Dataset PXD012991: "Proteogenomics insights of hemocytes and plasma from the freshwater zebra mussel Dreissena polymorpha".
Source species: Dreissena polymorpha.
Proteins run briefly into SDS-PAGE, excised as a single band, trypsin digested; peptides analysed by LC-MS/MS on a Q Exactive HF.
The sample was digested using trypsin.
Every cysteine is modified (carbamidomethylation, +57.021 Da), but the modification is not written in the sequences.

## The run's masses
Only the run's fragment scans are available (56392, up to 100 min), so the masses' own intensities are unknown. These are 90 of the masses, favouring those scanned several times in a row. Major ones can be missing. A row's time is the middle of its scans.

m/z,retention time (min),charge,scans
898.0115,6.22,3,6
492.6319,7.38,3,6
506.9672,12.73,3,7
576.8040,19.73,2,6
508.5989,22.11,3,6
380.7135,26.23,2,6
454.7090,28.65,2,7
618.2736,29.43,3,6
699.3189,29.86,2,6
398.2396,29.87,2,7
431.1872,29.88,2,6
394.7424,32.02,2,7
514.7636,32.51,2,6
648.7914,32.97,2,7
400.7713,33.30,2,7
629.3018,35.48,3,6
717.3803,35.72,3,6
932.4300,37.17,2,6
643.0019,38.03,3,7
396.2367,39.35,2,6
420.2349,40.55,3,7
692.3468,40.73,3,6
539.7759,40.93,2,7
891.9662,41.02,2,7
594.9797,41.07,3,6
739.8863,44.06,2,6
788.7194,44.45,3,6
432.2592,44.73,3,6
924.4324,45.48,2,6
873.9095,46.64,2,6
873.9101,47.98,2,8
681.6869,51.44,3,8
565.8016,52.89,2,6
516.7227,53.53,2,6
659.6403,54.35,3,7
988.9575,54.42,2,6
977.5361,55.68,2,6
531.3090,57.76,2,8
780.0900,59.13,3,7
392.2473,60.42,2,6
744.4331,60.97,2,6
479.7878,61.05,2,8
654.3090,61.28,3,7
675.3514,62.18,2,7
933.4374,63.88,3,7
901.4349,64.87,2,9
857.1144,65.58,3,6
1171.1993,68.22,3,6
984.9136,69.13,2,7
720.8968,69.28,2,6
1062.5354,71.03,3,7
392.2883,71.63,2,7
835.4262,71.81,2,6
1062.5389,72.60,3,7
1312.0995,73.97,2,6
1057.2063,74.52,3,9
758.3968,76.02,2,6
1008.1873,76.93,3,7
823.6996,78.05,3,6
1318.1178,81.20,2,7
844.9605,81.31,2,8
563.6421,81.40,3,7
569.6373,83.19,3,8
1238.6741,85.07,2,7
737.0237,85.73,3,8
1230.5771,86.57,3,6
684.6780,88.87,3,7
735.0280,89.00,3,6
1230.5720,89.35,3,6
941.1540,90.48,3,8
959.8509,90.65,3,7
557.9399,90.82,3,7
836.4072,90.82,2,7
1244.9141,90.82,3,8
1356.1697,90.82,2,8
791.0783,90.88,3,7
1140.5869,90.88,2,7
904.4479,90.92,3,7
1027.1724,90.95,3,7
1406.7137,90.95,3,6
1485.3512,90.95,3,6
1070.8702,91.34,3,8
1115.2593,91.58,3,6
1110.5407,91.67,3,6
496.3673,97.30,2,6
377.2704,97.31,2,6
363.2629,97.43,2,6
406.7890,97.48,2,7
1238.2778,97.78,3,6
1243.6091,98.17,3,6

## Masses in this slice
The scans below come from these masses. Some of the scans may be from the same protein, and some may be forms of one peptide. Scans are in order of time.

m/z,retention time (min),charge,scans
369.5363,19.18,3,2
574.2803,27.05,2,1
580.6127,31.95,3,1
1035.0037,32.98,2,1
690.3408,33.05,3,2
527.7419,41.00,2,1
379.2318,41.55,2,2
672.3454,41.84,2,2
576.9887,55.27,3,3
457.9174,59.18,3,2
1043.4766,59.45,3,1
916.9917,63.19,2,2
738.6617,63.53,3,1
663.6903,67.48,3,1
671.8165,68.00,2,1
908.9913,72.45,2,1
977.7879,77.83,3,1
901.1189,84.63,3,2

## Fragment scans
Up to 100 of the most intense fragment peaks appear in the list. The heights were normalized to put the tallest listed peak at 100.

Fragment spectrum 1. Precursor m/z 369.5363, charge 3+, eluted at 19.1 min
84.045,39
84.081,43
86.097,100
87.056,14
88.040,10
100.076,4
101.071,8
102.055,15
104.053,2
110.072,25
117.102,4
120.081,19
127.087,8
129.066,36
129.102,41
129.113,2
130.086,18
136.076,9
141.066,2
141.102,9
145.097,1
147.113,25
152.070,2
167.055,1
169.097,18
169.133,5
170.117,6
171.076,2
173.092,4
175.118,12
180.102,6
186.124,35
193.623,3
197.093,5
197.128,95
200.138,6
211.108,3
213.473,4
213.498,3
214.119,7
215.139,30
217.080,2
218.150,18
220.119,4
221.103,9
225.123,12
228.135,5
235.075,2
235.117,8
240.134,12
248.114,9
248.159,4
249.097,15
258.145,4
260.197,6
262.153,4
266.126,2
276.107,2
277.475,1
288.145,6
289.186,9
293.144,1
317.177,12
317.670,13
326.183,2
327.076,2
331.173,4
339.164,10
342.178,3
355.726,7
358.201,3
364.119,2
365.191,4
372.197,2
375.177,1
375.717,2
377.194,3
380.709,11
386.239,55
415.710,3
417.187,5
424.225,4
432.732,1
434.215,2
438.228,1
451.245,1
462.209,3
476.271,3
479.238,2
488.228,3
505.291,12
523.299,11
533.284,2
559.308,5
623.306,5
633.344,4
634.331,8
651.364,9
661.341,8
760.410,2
Peptide call: EINVQHPAAK
Reliability: 99%
Peak labels:
86.097  imm(L/I)
386.239  y4
84.081  imm(K-NH3)
129.102  y1-H2O
84.045  imm(E-H2O)
215.139  a2
110.072  imm(H)
147.113  y1
130.086  y1-NH3
218.150  y2
102.055  a1
87.056  imm(N)
317.670  y6-NH3^2+
240.134  int. PAA
225.123  b2-H2O
523.299  y5
339.164  b3-H2O
289.186  y3
651.364  y6
634.331  y6-NH3
101.071  imm(Q)
200.138  y2-H2O
365.191  int. VQH
424.225  y8-NH3^2+
262.153  y5^2+
193.623  y4^2+
377.194  int. HPAA
342.178  int. NVQ
375.717  y7^2+
479.238  int. NVQH
326.183  y6^2+
434.215  int. QHPA
432.732  y8^2+
145.097  y3^2+

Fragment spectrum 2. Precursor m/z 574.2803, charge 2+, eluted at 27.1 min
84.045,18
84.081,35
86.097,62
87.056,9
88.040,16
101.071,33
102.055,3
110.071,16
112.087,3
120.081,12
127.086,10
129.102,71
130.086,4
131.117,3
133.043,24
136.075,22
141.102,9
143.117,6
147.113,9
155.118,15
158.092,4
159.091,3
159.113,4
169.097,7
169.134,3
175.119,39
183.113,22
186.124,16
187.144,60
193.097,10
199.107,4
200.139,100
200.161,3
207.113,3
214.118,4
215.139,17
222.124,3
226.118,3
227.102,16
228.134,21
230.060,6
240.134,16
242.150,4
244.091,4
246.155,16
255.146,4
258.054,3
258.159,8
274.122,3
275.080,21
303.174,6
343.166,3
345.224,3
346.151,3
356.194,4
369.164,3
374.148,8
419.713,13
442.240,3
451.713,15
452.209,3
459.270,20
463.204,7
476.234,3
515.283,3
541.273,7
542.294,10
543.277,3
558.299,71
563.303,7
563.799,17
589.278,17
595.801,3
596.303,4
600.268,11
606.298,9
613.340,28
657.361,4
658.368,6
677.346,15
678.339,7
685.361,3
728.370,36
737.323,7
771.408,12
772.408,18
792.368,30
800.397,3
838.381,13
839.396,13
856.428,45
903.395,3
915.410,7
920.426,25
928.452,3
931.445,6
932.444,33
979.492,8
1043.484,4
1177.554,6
Peptide call: NLQDAM[+15.9949]NVAR
Reliability: 99%
Peak labels:
200.139  a2
86.097  imm(L/I)
856.428  y8-CH4SO
175.119  y1
728.370  y7-CH4SO
101.071  imm(Q)
792.368  y7
613.340  y6-CH4SO
920.426  y8
228.134  b2
459.270  y4
84.045  imm(Q-NH3)
589.278  y5-NH3
88.040  imm(D)
246.155  y2
451.713  y8-H2O^2+
677.346  y6
87.056  a1
606.298  y5
158.092  y1-NH3
356.194  b3
345.224  y3
442.240  y4-NH3
903.395  y8-NH3
452.209  y8-NH3^2+
112.087  imm(R-NH3)

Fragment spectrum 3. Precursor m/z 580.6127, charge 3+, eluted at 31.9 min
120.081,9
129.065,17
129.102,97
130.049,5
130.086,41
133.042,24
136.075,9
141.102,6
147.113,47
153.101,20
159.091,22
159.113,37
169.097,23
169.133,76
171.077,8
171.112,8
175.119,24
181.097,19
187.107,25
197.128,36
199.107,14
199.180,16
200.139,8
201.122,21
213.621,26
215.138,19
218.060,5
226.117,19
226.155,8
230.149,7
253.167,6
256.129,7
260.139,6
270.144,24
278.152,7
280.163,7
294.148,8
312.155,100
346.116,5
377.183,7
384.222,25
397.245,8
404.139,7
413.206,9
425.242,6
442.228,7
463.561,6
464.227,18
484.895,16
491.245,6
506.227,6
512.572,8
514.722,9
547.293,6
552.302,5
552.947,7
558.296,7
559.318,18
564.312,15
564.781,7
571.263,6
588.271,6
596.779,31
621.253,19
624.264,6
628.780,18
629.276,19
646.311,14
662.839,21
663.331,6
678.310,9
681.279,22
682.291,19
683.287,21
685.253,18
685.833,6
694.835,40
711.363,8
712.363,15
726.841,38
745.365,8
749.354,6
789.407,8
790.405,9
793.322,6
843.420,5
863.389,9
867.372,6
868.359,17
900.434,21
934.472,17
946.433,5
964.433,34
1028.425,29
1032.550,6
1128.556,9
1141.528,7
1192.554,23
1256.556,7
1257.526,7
Peptide call: VSTPVDITNKDEM[+15.9949]M[+15.9949]K
Reliability: 99%
Peak labels:
312.155  int. PVD
129.102  y1-H2O
147.113  y1
130.086  y1-NH3
694.835  y12-CH4SO^2+
726.841  y12^2+
159.113  a2
964.433  y8-CH4SO
596.779  y10-CH4SO^2+
1028.425  y8
187.107  b2
270.144  b3-H2O
1192.554  y10-CH4SO
169.097  b2-H2O
621.253  y5-CH4SO
628.780  y10^2+
685.253  y5
484.895  y12^3+
646.311  y11-CH4SO^2+
413.206  int. TPVD
678.310  y11^2+
514.722  y8^2+
863.389  y7-CH4SO
294.148  y2
230.149  y2-CH4SO
1256.556  y10
1141.528  y9
377.183  y3-CH4SO
571.263  y9^2+
506.227  y4-CH4SO
425.242  int. PVDI

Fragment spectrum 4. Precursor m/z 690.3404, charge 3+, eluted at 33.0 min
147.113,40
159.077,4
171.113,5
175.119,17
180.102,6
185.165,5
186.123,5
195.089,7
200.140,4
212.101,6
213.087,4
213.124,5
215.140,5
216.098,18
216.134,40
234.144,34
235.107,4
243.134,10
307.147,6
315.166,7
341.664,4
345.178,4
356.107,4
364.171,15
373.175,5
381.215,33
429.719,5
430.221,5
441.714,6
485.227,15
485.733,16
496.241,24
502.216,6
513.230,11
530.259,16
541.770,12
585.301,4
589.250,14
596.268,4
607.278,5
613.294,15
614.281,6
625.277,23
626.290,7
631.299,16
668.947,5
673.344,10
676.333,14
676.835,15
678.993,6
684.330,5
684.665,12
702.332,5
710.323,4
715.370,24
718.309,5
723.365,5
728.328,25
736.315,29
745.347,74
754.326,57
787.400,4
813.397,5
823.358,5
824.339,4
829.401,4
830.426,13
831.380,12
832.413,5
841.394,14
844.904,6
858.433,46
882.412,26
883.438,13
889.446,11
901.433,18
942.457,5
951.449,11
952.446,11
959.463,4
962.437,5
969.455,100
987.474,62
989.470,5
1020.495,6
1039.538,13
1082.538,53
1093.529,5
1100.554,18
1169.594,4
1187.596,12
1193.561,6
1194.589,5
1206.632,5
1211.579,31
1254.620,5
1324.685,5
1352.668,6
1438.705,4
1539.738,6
Peptide call: KGESQTNIEISKEEDFSK
Reliability: 99%
Peak labels:
969.455  y8
745.347  b7
987.474  b9
754.326  y6
1082.538  y9
858.433  b8
147.113  y1
216.134  y2-H2O
234.144  y2
381.215  y3
1211.579  y10
736.315  y6-H2O
882.412  y7
728.328  b7-NH3
496.241  y4
625.277  y5
1100.554  b10
216.098  int. SQ
631.299  b6
530.259  b5
485.733  b9-NH3^2+
485.227  y8^2+
364.171  b7-H2O^2+
613.294  b6-H2O
841.394  b8-NH3
684.665  p-NH3^3+
541.770  y9^2+
1187.596  b11
952.446  y8-H2O iso1
513.230  b5-NH3
951.449  y8-H2O
243.134  int. IE
315.166  b3
1193.561  y10-H2O
441.714  y7^2+
844.904  b15^2+
307.147  b6-H2O^2+
614.281  b6-NH3
1539.738  y13
502.216  int. KEED
215.140  int. IE-CO
684.330  p-H2O^3+
607.278  y5-H2O
373.175  b7^2+
186.123  b2
430.221  b8^2+ iso1
429.719  b8^2+
942.457  y16^2+
962.437  y17-NH3^2+
1438.705  y12
787.400  b14^2+
1169.594  b11-H2O
585.301  b11-H2O^2+
235.107  int. FS
345.178  int. SKE

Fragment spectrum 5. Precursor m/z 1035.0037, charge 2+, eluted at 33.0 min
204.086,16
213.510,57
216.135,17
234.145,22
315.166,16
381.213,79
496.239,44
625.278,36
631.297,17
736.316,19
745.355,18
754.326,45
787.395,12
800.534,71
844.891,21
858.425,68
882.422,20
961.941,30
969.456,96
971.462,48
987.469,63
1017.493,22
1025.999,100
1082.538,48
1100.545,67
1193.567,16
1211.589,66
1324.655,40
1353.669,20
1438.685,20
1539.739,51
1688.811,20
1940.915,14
The same neutral mass as scan 4, at another charge and at about the same time. The peaks in common include that scan's y5, y6, y7, y8, y9, y10, y12 and y13.
Peptide call: KGESQTNIEISKEEDFSK
Reliability: 99%
Peak labels:
1025.999  p-H2O^2+
969.456  y8
381.213  y3
858.425  b8
1100.545  b10
1211.589  y10
987.469  b9
1539.739  y13
1082.538  y9
754.326  y6
496.239  y4
1324.655  y11
625.278  y5
961.941  b17^2+
234.145  y2
844.891  b15^2+
1438.685  y12
1688.811  b15
882.422  y7
736.316  y6-H2O
745.355  b7
216.135  y2-H2O
631.297  b6
1193.567  y10-H2O
315.166  b3
1940.915  y17
787.395  b14^2+

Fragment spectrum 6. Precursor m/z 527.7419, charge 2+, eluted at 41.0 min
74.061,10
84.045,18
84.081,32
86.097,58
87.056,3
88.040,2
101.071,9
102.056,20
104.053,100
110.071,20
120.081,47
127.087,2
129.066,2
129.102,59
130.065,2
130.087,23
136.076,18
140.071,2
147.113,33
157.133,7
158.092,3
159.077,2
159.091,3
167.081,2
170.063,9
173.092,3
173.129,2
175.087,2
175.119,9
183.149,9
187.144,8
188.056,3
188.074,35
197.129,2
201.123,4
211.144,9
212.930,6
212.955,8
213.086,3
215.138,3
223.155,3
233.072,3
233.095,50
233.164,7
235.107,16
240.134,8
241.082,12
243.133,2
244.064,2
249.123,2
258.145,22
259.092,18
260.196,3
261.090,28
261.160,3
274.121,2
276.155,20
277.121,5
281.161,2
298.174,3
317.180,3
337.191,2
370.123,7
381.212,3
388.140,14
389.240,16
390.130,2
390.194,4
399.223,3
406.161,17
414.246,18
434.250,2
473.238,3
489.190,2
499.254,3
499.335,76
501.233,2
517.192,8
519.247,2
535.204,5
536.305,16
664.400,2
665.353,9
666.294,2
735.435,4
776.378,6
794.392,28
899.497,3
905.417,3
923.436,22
Peptide call: MEEEFIEK
Reliability: 99%
Peak labels:
104.053  imm(M)
129.102  y1-H2O
86.097  imm(L/I)
233.095  a2
120.081  imm(F)
147.113  y1
84.081  imm(K-NH3)
794.392  y6
261.090  b2
130.087  y1-NH3
258.145  y2-H2O
923.436  y7
102.056  imm(E)
276.155  y2
259.092  int. EE
84.045  imm(E-H2O)
406.161  int. EEF
389.240  y3
536.305  y4
241.082  int. EE-H2O
665.353  y5
233.164  int. FI-CO
776.378  y6-H2O
535.204  int. EEEF
277.121  int. EF
905.417  y7-H2O
215.138  int. IE-CO
261.160  int. FI
390.130  b3
243.133  int. IE
519.247  int. EEFI
249.123  int. EF-CO

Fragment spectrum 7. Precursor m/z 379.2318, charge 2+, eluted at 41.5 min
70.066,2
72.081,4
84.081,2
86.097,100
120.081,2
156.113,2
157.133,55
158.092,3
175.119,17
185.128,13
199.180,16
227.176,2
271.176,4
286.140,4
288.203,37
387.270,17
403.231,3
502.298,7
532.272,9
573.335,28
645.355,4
Peptide call: AIADVIR
Reliability: 90%
Peak labels:
86.097  imm(L/I)
157.133  a2
288.203  y2
573.335  y5
175.119  y1
387.270  y3
185.128  b2
502.298  y4
286.140  int. ADV
271.176  y2-NH3
72.081  imm(V)
158.092  y1-NH3

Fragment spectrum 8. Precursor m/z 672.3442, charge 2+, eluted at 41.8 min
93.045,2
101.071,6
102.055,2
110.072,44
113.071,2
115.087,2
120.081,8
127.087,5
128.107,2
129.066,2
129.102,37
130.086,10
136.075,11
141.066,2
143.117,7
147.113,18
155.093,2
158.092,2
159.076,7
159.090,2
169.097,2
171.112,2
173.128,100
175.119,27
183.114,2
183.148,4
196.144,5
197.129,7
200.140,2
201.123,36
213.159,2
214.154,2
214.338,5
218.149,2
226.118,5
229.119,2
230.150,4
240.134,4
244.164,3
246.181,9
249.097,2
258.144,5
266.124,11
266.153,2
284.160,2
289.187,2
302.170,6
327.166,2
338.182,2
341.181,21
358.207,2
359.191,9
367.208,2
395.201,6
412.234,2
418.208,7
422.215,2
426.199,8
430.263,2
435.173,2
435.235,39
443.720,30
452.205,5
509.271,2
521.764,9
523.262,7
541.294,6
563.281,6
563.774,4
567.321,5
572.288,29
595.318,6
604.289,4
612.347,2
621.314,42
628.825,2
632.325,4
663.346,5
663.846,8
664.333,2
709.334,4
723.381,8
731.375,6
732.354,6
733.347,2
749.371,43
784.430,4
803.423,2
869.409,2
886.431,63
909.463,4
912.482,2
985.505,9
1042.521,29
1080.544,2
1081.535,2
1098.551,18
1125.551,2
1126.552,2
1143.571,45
Peptide call: SITGVHQWPYR
Reliability: 99%
Peak labels:
173.128  a2
886.431  y6
1143.571  y9
110.072  imm(H)
749.371  y5
621.314  y4
435.235  y3
201.123  b2
443.720  y6^2+
572.288  y9^2+
1042.521  y8
175.119  y1
341.181  b4-H2O
136.075  imm(Y)
266.124  int. HQ
521.764  y8^2+
359.191  b4
985.505  y7
723.381  b7
663.846  p-H2O^2+ iso1
418.208  y3-NH3
159.076  int. TG
302.170  b3
563.281  y9-H2O^2+
395.201  int. TGVH
101.071  imm(Q)
595.318  b6
258.144  int. TGV
452.205  int. HQW
663.346  p-H2O^2+
567.321  a6
909.463  b8
604.289  y4-NH3
240.134  int. TGV-H2O
563.774  y9-NH3^2+
1126.552  y9-NH3
869.409  y6-NH3
338.182  y2
1125.551  y9-H2O
284.160  b3-H2O
158.092  y1-NH3
141.066  int. TG-H2O
422.215  int. GVHQ
159.090  imm(W)
183.114  b2-H2O
628.825  y10^2+

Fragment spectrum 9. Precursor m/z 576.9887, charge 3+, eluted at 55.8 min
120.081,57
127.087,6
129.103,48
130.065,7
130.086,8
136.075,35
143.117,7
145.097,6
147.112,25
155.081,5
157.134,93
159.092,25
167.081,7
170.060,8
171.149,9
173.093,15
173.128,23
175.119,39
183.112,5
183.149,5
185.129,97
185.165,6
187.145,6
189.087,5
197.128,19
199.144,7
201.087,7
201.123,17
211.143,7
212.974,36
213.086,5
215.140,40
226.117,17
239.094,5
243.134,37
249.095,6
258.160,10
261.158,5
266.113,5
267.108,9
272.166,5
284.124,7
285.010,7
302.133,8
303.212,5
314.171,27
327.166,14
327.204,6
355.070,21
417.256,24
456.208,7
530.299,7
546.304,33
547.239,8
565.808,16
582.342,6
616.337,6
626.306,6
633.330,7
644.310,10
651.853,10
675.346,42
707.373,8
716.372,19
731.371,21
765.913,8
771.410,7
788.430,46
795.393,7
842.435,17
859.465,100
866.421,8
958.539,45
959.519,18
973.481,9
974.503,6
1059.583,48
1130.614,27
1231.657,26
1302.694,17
Peptide call: IALEATATVALEEGGRK
Reliability: 99%
Peak labels:
859.465  y8
185.129  b2
157.134  a2
129.103  y1-H2O
1059.583  y10
788.430  y7
958.539  y9
675.346  y6
215.140  int. LE-CO
243.134  int. LE
546.304  y5
1130.614  y11
314.171  int. ALE
1231.657  y12
147.112  y1
417.256  y4
173.128  int. TV-CO
716.372  y14^2+
201.123  int. TV
1302.694  y13
842.435  y8-NH3
565.808  y11^2+
173.093  int. AT
651.853  y13^2+
130.086  y1-NH3
302.133  int. EAT
707.373  y14-H2O^2+
771.410  b8
530.299  y10^2+
201.087  int. EA
284.124  int. EAT-H2O
145.097  int. AT-CO
616.337  y12^2+
155.081  int. AT-H2O
303.212  y2
183.112  int. TV-H2O

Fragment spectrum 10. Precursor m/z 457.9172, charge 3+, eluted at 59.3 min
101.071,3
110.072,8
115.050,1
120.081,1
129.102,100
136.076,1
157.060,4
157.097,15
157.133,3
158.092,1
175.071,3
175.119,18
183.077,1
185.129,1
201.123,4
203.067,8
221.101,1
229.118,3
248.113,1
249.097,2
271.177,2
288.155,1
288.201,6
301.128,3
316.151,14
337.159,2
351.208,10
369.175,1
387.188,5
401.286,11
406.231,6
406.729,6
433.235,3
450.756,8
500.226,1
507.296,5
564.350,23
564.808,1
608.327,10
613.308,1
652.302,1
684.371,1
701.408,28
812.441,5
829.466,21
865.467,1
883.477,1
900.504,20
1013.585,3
Peptide call: GVSDLAQHYLIR
Reliability: 99%
Peak labels:
129.102  a2
701.408  y5
564.350  y4
829.466  y6
900.504  y7
175.119  y1
157.097  b2
316.151  int. SDL
401.286  y3
351.208  y5^2+
608.327  y10^2+
203.067  int. SD
110.072  imm(H)
450.756  y7^2+
288.201  y2
387.188  int. SDLA
507.296  y8^2+
812.441  y6-NH3
201.123  int. DL-CO
175.071  int. SD-CO
229.118  int. DL
301.128  int. HY
1013.585  y8
101.071  imm(Q)
157.133  int. LA-CO
271.177  y2-NH3
337.159  int. AQH
185.129  int. LA
883.477  y7-NH3
564.808  y9^2+
158.092  y1-NH3
136.076  imm(Y)
500.226  int. AQHY

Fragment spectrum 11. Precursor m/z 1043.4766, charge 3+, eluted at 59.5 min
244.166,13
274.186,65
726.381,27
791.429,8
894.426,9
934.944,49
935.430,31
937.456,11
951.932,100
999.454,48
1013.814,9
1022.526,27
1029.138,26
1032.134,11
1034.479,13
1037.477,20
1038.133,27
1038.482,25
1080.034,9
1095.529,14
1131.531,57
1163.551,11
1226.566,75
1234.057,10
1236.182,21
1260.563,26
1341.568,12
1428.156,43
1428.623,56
Peptide call: ACGGTVVNRTDELREEDMGTGCGLFEVR
Reliability: 90%
Peak labels:
951.932  b17^2+
1226.566  y11
274.186  y2
1131.531  b11
934.944  y16^2+
999.454  y17^2+
1260.563  b12
1037.477  p-H2O^3+
1095.529  y10
1341.568  y12
937.456  y8
1234.057  y21-NH3^2+
894.426  b16^2+

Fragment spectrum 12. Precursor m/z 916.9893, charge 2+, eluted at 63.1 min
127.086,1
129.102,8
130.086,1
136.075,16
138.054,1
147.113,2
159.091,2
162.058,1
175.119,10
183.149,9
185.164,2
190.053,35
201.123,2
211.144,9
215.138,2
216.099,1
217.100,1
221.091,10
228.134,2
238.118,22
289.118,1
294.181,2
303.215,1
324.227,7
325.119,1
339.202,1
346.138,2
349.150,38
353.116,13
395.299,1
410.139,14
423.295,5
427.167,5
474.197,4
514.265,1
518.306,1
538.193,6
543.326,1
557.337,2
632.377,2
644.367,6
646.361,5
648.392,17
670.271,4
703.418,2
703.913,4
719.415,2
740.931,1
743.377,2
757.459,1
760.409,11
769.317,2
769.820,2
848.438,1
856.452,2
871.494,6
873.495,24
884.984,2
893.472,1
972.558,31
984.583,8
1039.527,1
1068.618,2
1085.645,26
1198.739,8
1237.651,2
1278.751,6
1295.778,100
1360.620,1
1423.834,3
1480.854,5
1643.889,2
Peptide call: [+42.0106]-M[+15.9949]YGQPIIVLNQNTKR
Reliability: 99%
Peak labels:
1295.778  y11
349.150  int. YGQ
190.053  b1
972.558  y8
1085.645  y9
873.495  y7
648.392  y11^2+
136.075  imm(Y)
410.139  b3
353.116  b2
760.409  y6
175.119  y1
221.091  int. YG
211.144  int. PI
183.149  int. PI-CO
1198.739  y10
324.227  int. PII
1278.751  y11-NH3
538.193  b4
423.295  int. PIIV
1480.854  y13
646.361  y5
474.197  b4-CH4SO
703.913  y12-NH3^2+
1423.834  y12
884.984  p-CH4SO^2+
346.138  b3-CH4SO
1068.618  y9-NH3
703.418  y12-H2O^2+
856.452  y7-NH3
228.134  int. LN
743.377  y6-NH3
339.202  int. QPI
289.118  b2-CH4SO
518.306  y4
303.215  y2
162.058  a1
543.326  y9^2+
740.931  y13^2+
325.119  a2
216.099  int. NT

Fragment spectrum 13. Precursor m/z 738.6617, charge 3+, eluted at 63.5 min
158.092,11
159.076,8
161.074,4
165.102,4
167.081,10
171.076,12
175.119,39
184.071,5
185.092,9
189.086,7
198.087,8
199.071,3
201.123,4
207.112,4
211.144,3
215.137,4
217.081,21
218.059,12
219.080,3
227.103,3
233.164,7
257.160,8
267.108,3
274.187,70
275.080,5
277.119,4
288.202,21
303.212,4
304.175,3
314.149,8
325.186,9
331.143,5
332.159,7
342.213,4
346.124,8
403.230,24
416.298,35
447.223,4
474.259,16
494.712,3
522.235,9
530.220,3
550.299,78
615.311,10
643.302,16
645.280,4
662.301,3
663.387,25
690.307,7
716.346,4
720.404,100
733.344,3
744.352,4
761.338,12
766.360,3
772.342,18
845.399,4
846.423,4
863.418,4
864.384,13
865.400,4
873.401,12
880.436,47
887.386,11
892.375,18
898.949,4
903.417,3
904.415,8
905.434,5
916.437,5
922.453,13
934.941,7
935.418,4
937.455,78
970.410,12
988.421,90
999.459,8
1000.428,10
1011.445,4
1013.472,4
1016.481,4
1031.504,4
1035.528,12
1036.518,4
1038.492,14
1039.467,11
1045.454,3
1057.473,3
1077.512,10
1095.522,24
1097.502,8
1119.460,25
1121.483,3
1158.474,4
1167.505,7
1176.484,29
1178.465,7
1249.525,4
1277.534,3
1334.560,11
Against scan 11, this peptide measures about 914.44 Da lighter. The peaks in common include scan 11's y2, y8, y10, y16^2+ and y17^2+. Moved by the same mass, divided by the ion's charge: scan 11's b11 to 217.081 (b2 here), b12 to 346.124 (b3 here), b17^2+ to 494.712 (b8^2+ here).
Peptide call: TDELREEDMGTGCGLFEVR
Reliability: 99%
Peak labels:
720.404  y6
988.421  b8
937.455  y8
550.299  y4
274.187  y2
880.436  y7
175.119  y1
1176.484  b10
1119.460  b9
663.387  y5
1095.522  y10
403.230  y3
217.081  b2
1038.492  y9
873.401  b7
970.410  b8-H2O
218.059  int. GC
1334.560  b12
158.092  y1-NH3
1077.512  y10-H2O
615.311  b5
257.160  y2-NH3
346.124  b3
159.076  int. GT
999.459  y17^2+
189.086  a2
934.941  y16^2+
275.080  int. GCG
331.143  int. CGL
863.418  y7-NH3
845.399  a7
277.119  int. FE
1011.445  b18-H2O^2+
744.352  b6
1158.474  b10-H2O
447.223  int. GLFE
199.071  b2-H2O
662.301  y12-H2O^2+
530.220  int. REED
494.712  b8^2+
1277.534  b11

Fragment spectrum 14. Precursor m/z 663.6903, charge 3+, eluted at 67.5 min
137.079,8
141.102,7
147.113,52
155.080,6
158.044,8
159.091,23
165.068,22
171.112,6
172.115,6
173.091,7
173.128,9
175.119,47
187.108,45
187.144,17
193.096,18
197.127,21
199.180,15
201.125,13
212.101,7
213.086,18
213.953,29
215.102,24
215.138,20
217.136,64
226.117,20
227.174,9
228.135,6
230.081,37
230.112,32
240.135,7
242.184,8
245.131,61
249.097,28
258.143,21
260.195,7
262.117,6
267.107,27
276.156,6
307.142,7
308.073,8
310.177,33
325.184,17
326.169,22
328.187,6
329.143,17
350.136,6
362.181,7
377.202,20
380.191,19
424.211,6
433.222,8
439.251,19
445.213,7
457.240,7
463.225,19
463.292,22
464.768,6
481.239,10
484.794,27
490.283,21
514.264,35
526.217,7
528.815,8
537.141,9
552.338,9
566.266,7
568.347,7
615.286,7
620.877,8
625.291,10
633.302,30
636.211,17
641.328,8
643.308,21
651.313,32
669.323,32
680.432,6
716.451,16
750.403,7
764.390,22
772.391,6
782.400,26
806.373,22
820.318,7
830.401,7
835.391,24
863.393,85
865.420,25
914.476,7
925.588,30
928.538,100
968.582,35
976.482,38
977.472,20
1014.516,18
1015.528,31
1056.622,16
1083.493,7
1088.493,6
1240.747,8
Peptide call: M[+15.9949]CNDVIALKPDLIITEK
Reliability: 90%
Peak labels:
928.538  y8
147.113  y1
490.283  y4
258.143  y2-H2O
377.202  y3
636.211  b5
1056.622  y9
716.451  y6
537.141  b4
1240.747  y11
620.877  y11^2+
528.815  y9^2+
308.073  b2
820.318  b7
464.768  y8^2+
276.156  y2

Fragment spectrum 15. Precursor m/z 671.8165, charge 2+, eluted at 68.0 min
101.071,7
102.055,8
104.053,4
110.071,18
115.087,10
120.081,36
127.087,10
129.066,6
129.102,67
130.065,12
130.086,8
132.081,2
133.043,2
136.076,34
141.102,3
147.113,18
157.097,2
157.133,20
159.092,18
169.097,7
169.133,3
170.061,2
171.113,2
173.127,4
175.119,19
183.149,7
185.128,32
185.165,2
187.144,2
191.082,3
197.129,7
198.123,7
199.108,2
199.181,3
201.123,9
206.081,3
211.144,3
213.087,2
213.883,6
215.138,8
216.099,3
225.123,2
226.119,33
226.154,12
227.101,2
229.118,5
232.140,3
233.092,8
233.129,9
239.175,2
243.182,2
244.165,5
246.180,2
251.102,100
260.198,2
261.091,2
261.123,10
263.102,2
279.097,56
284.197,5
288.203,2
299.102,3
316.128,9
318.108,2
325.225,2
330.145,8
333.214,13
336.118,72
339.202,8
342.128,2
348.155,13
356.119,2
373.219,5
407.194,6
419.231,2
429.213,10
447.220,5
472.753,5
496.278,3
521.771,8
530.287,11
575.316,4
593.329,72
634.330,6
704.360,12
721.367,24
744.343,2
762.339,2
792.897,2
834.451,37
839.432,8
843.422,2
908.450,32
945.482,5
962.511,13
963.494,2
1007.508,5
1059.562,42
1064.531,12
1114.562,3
Peptide call: DYGVWEPYSVK
Reliability: 99%
Peak labels:
251.102  a2
593.329  y5
336.118  b3
129.102  y1-H2O
279.097  b2
136.076  imm(Y)
908.450  y7
159.092  imm(W)
147.113  y1
333.214  y3
348.155  int. PYS
1064.531  y9
704.360  y6-H2O
261.123  int. PY
233.129  int. PY-CO
316.128  int. WE
330.145  int. PYS-H2O
102.055  imm(E)
130.086  y1-NH3
447.220  int. PYSV
1007.508  y8
575.316  y5-H2O
496.278  y4
157.097  int. GV
246.180  y2
318.108  b3-H2O
227.101  int. EP
199.108  int. EP-CO
Likely also present: ALVPQLSTMNIR, 2+, precursor 671.88. Ions: y1 175.119, b2 185.128, b3 284.197, y2 288.203, y5 634.330, y6 721.367, y7 834.451, y8 962.511, y9 1059.562

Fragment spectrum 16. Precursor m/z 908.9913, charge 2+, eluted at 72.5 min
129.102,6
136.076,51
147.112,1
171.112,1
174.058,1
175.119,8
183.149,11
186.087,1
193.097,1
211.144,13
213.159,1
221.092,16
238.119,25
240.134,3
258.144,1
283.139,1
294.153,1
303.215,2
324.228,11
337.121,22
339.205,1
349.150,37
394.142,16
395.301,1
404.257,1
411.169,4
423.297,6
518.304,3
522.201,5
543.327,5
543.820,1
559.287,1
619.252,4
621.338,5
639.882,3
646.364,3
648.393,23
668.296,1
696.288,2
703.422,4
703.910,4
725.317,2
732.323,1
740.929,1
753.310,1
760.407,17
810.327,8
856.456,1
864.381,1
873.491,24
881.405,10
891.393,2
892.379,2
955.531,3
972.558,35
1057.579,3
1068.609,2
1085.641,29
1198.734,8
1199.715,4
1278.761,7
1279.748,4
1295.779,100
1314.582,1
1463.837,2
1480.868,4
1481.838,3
Compared with scan 12, this peptide measures about 16.00 Da lighter. The peaks in common include that scan's y8, y9, y9^2+, y10, y11, y11^2+, y13 and y13^2+. Shifted by that mass: that scan's b1 to 174.058, b2 to 337.121, b3 to 394.142, b4 to 522.201.
Peptide call: [+42.0106]-MYGQPIIVLNQNTKR
Reliability: 99%
Peak labels:
1295.779  y11
136.076  imm(Y)
349.150  int. YGQ
972.558  y8
1085.641  y9
873.491  y7
648.393  y11^2+
337.121  b2
760.407  y6
221.092  int. YG
394.142  b3
211.144  int. PI
183.149  int. PI-CO
324.228  int. PII
175.119  y1
1198.734  y10
1278.761  y11-NH3
423.297  int. PIIV
543.327  y9^2+
522.201  b4
619.252  b5
1480.868  y13
703.910  y12-NH3^2+
703.422  y12-H2O^2+
1057.579  b9
518.304  y4
955.531  y8-NH3
639.882  y11-NH3^2+
646.364  y5
1068.609  y9-NH3
303.215  y2
1463.837  y13-NH3
856.456  y7-NH3
174.058  b1
404.257  y3
339.205  int. QPI
186.087  int. GQ
193.097  int. YG-CO
283.139  int. GQP
213.159  int. IV
740.929  y13^2+

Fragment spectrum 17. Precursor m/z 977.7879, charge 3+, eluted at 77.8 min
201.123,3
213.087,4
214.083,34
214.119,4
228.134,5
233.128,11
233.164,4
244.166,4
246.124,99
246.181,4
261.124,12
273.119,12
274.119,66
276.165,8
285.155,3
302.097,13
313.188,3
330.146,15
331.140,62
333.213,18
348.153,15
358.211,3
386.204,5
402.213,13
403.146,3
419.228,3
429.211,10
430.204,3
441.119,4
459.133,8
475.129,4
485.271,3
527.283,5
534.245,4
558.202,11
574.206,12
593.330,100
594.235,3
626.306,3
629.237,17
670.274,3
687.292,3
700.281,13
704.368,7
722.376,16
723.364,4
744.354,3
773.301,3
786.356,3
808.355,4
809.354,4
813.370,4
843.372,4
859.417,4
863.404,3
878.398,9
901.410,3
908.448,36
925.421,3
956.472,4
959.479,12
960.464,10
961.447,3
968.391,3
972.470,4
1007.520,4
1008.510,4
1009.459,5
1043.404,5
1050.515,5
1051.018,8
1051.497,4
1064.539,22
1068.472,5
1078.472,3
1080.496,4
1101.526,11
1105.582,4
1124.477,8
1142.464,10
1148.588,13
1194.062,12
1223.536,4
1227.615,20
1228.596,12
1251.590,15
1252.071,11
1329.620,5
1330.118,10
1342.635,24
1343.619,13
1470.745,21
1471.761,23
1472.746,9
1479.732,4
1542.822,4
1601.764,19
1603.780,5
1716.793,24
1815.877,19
Relative to scan 15, the neutral mass is about 1588.72 Da heavier. The peaks in common include scan 15's y2, y3, y5, y7, y8 and y9.
Peptide call: SWGVDGETGNIVDMKDYGVWEPYSVK
Reliability: 99%
Peak labels:
593.330  y5
246.124  a2
274.119  b2
331.140  b3
908.448  y7
1342.635  y11
1716.793  y14
1064.539  y9
1470.745  y12
1227.615  y10
1601.764  y13
1815.877  y15
333.213  y3
722.376  y6
348.153  int. PYS
1251.590  y22^2+
330.146  int. PYS-H2O
402.213  a4
302.097  int. DGE
1194.062  y21^2+
261.124  int. PY
273.119  int. TGN
233.128  int. PY-CO
1330.118  y24^2+ iso1
1051.018  y18^2+ iso1
704.368  y6-H2O
1329.620  y24^2+
386.204  int. TGNI
228.134  int. NI
1050.515  y18^2+
1007.520  y8
246.181  y2
956.472  y16-NH3^2+
786.356  b15-H2O^2+
430.204  b4
403.146  int. DGET
925.421  b17-H2O^2+
285.155  int. GNI

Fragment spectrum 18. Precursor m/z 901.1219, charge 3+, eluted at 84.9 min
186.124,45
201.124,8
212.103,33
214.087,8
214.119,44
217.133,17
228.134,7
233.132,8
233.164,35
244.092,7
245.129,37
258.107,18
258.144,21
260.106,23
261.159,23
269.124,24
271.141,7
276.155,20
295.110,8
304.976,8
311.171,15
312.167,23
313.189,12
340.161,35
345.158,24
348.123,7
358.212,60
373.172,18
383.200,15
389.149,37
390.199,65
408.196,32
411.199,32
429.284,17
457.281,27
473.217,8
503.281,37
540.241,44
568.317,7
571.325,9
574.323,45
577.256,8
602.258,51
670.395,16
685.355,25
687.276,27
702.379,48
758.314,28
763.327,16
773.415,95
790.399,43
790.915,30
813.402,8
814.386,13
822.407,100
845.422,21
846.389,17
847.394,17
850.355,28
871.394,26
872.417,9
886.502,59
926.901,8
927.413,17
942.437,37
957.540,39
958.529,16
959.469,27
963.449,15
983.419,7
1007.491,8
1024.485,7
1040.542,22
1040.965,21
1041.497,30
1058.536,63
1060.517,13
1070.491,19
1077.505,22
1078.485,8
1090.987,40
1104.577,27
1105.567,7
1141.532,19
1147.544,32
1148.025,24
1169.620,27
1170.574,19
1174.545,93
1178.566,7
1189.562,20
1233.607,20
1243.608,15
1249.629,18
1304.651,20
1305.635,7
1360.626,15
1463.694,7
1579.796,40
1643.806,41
Peptide call: NVMQEPFLVPGGGAAEM[+15.9949]ALAQALNEK
Reliability: 90%
Peak labels:
822.407  y17^2+
773.415  y7
390.199  y3
1058.536  b9
358.212  int. PFL
886.502  y8
602.258  b5
702.379  y6
574.323  y5
186.124  a2
214.119  b2
1643.806  y17
957.540  y9
503.281  y4
245.129  int. PF
389.149  int. MQE
942.437  b8-NH3
340.161  int. PGGGA
233.164  int. FL-CO
212.103  int. PGG
411.199  int. PGGGAA
1041.497  b9-NH3
1169.620  y11-CH4SO
457.281  int. PFLV
959.469  b8
1104.577  y10
685.355  y6-NH3
269.124  int. PGGG
345.158  b3
260.106  int. MQ
261.159  int. FL
258.144  y2-H2O
1233.607  y11
1304.651  y12
276.155  y2
1170.574  y23-NH3^2+
373.172  y3-NH3
258.107  int. QE
847.394  b7 iso1
217.133  int. PF-CO
846.389  b7
311.171  int. VPGG
313.189  int. LAQ
473.217  b4
813.402  y17-H2O^2+
244.092  int. NE
228.134  int. LN
348.123  int. AEM[+15.9949]
271.141  int. AQA

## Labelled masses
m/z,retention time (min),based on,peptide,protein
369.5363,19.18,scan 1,EINVQHPAAK,T-complex protein 1 subunit gamma (A0A9D4K767)
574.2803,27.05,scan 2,NLQDAM[+15.9949]NVAR,T-complex protein 1 subunit gamma (A0A9D4K767)
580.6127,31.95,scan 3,VSTPVDITNKDEM[+15.9949]M[+15.9949]K,T-complex protein 1 subunit gamma (A0A9D4K767)
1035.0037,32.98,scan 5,KGESQTNIEISKEEDFSK,T-complex protein 1 subunit gamma (A0A9D4K767)
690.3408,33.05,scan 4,KGESQTNIEISKEEDFSK,T-complex protein 1 subunit gamma (A0A9D4K767)
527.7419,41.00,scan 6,MEEEFIEK,T-complex protein 1 subunit gamma (A0A9D4K767)
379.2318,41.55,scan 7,AIADVIR,T-complex protein 1 subunit gamma (A0A9D4K767)
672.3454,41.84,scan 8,SITGVHQWPYR,T-complex protein 1 subunit gamma (A0A9D4K767)
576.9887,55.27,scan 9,IALEATATVALEEGGRK,T-complex protein 1 subunit gamma (A0A9D4K767)
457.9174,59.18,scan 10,GVSDLAQHYLIR,T-complex protein 1 subunit gamma (A0A9D4K767)
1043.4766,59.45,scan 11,ACGGTVVNRTDELREEDMGTGCGLFEVR,T-complex protein 1 subunit gamma (A0A9D4K767)
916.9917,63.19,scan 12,[+42.0106]-M[+15.9949]YGQPIIVLNQNTKR,T-complex protein 1 subunit gamma (A0A9D4K767)
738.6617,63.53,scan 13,TDELREEDMGTGCGLFEVR,T-complex protein 1 subunit gamma (A0A9D4K767)
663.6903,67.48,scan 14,M[+15.9949]CNDVIALKPDLIITEK,T-complex protein 1 subunit gamma (A0A9D4K767)
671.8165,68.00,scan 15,DYGVWEPYSVK,T-complex protein 1 subunit gamma (A0A9D4K767)
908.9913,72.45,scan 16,[+42.0106]-MYGQPIIVLNQNTKR,T-complex protein 1 subunit gamma (A0A9D4K767)
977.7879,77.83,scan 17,SWGVDGETGNIVDMKDYGVWEPYSVK,T-complex protein 1 subunit gamma (A0A9D4K767)
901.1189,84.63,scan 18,NVMQEPFLVPGGGAAEM[+15.9949]ALAQALNEK,T-complex protein 1 subunit gamma (A0A9D4K767)

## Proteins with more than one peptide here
- Scans 1, 2, 3, 4, 5, 6, 7, 8, 9, 10, 11, 12, 13, 14, 15, 16, 17 and 18: 16 peptides of T-complex protein 1 subunit gamma (DPMN_107594, A0A9D4K767). These scans cover residues 1-15, 31-37, 68-77, 140-154, 175-191, 249-266, 270-306, 326-353, 390-425, 428-438 and 477-502 of its 554 residues.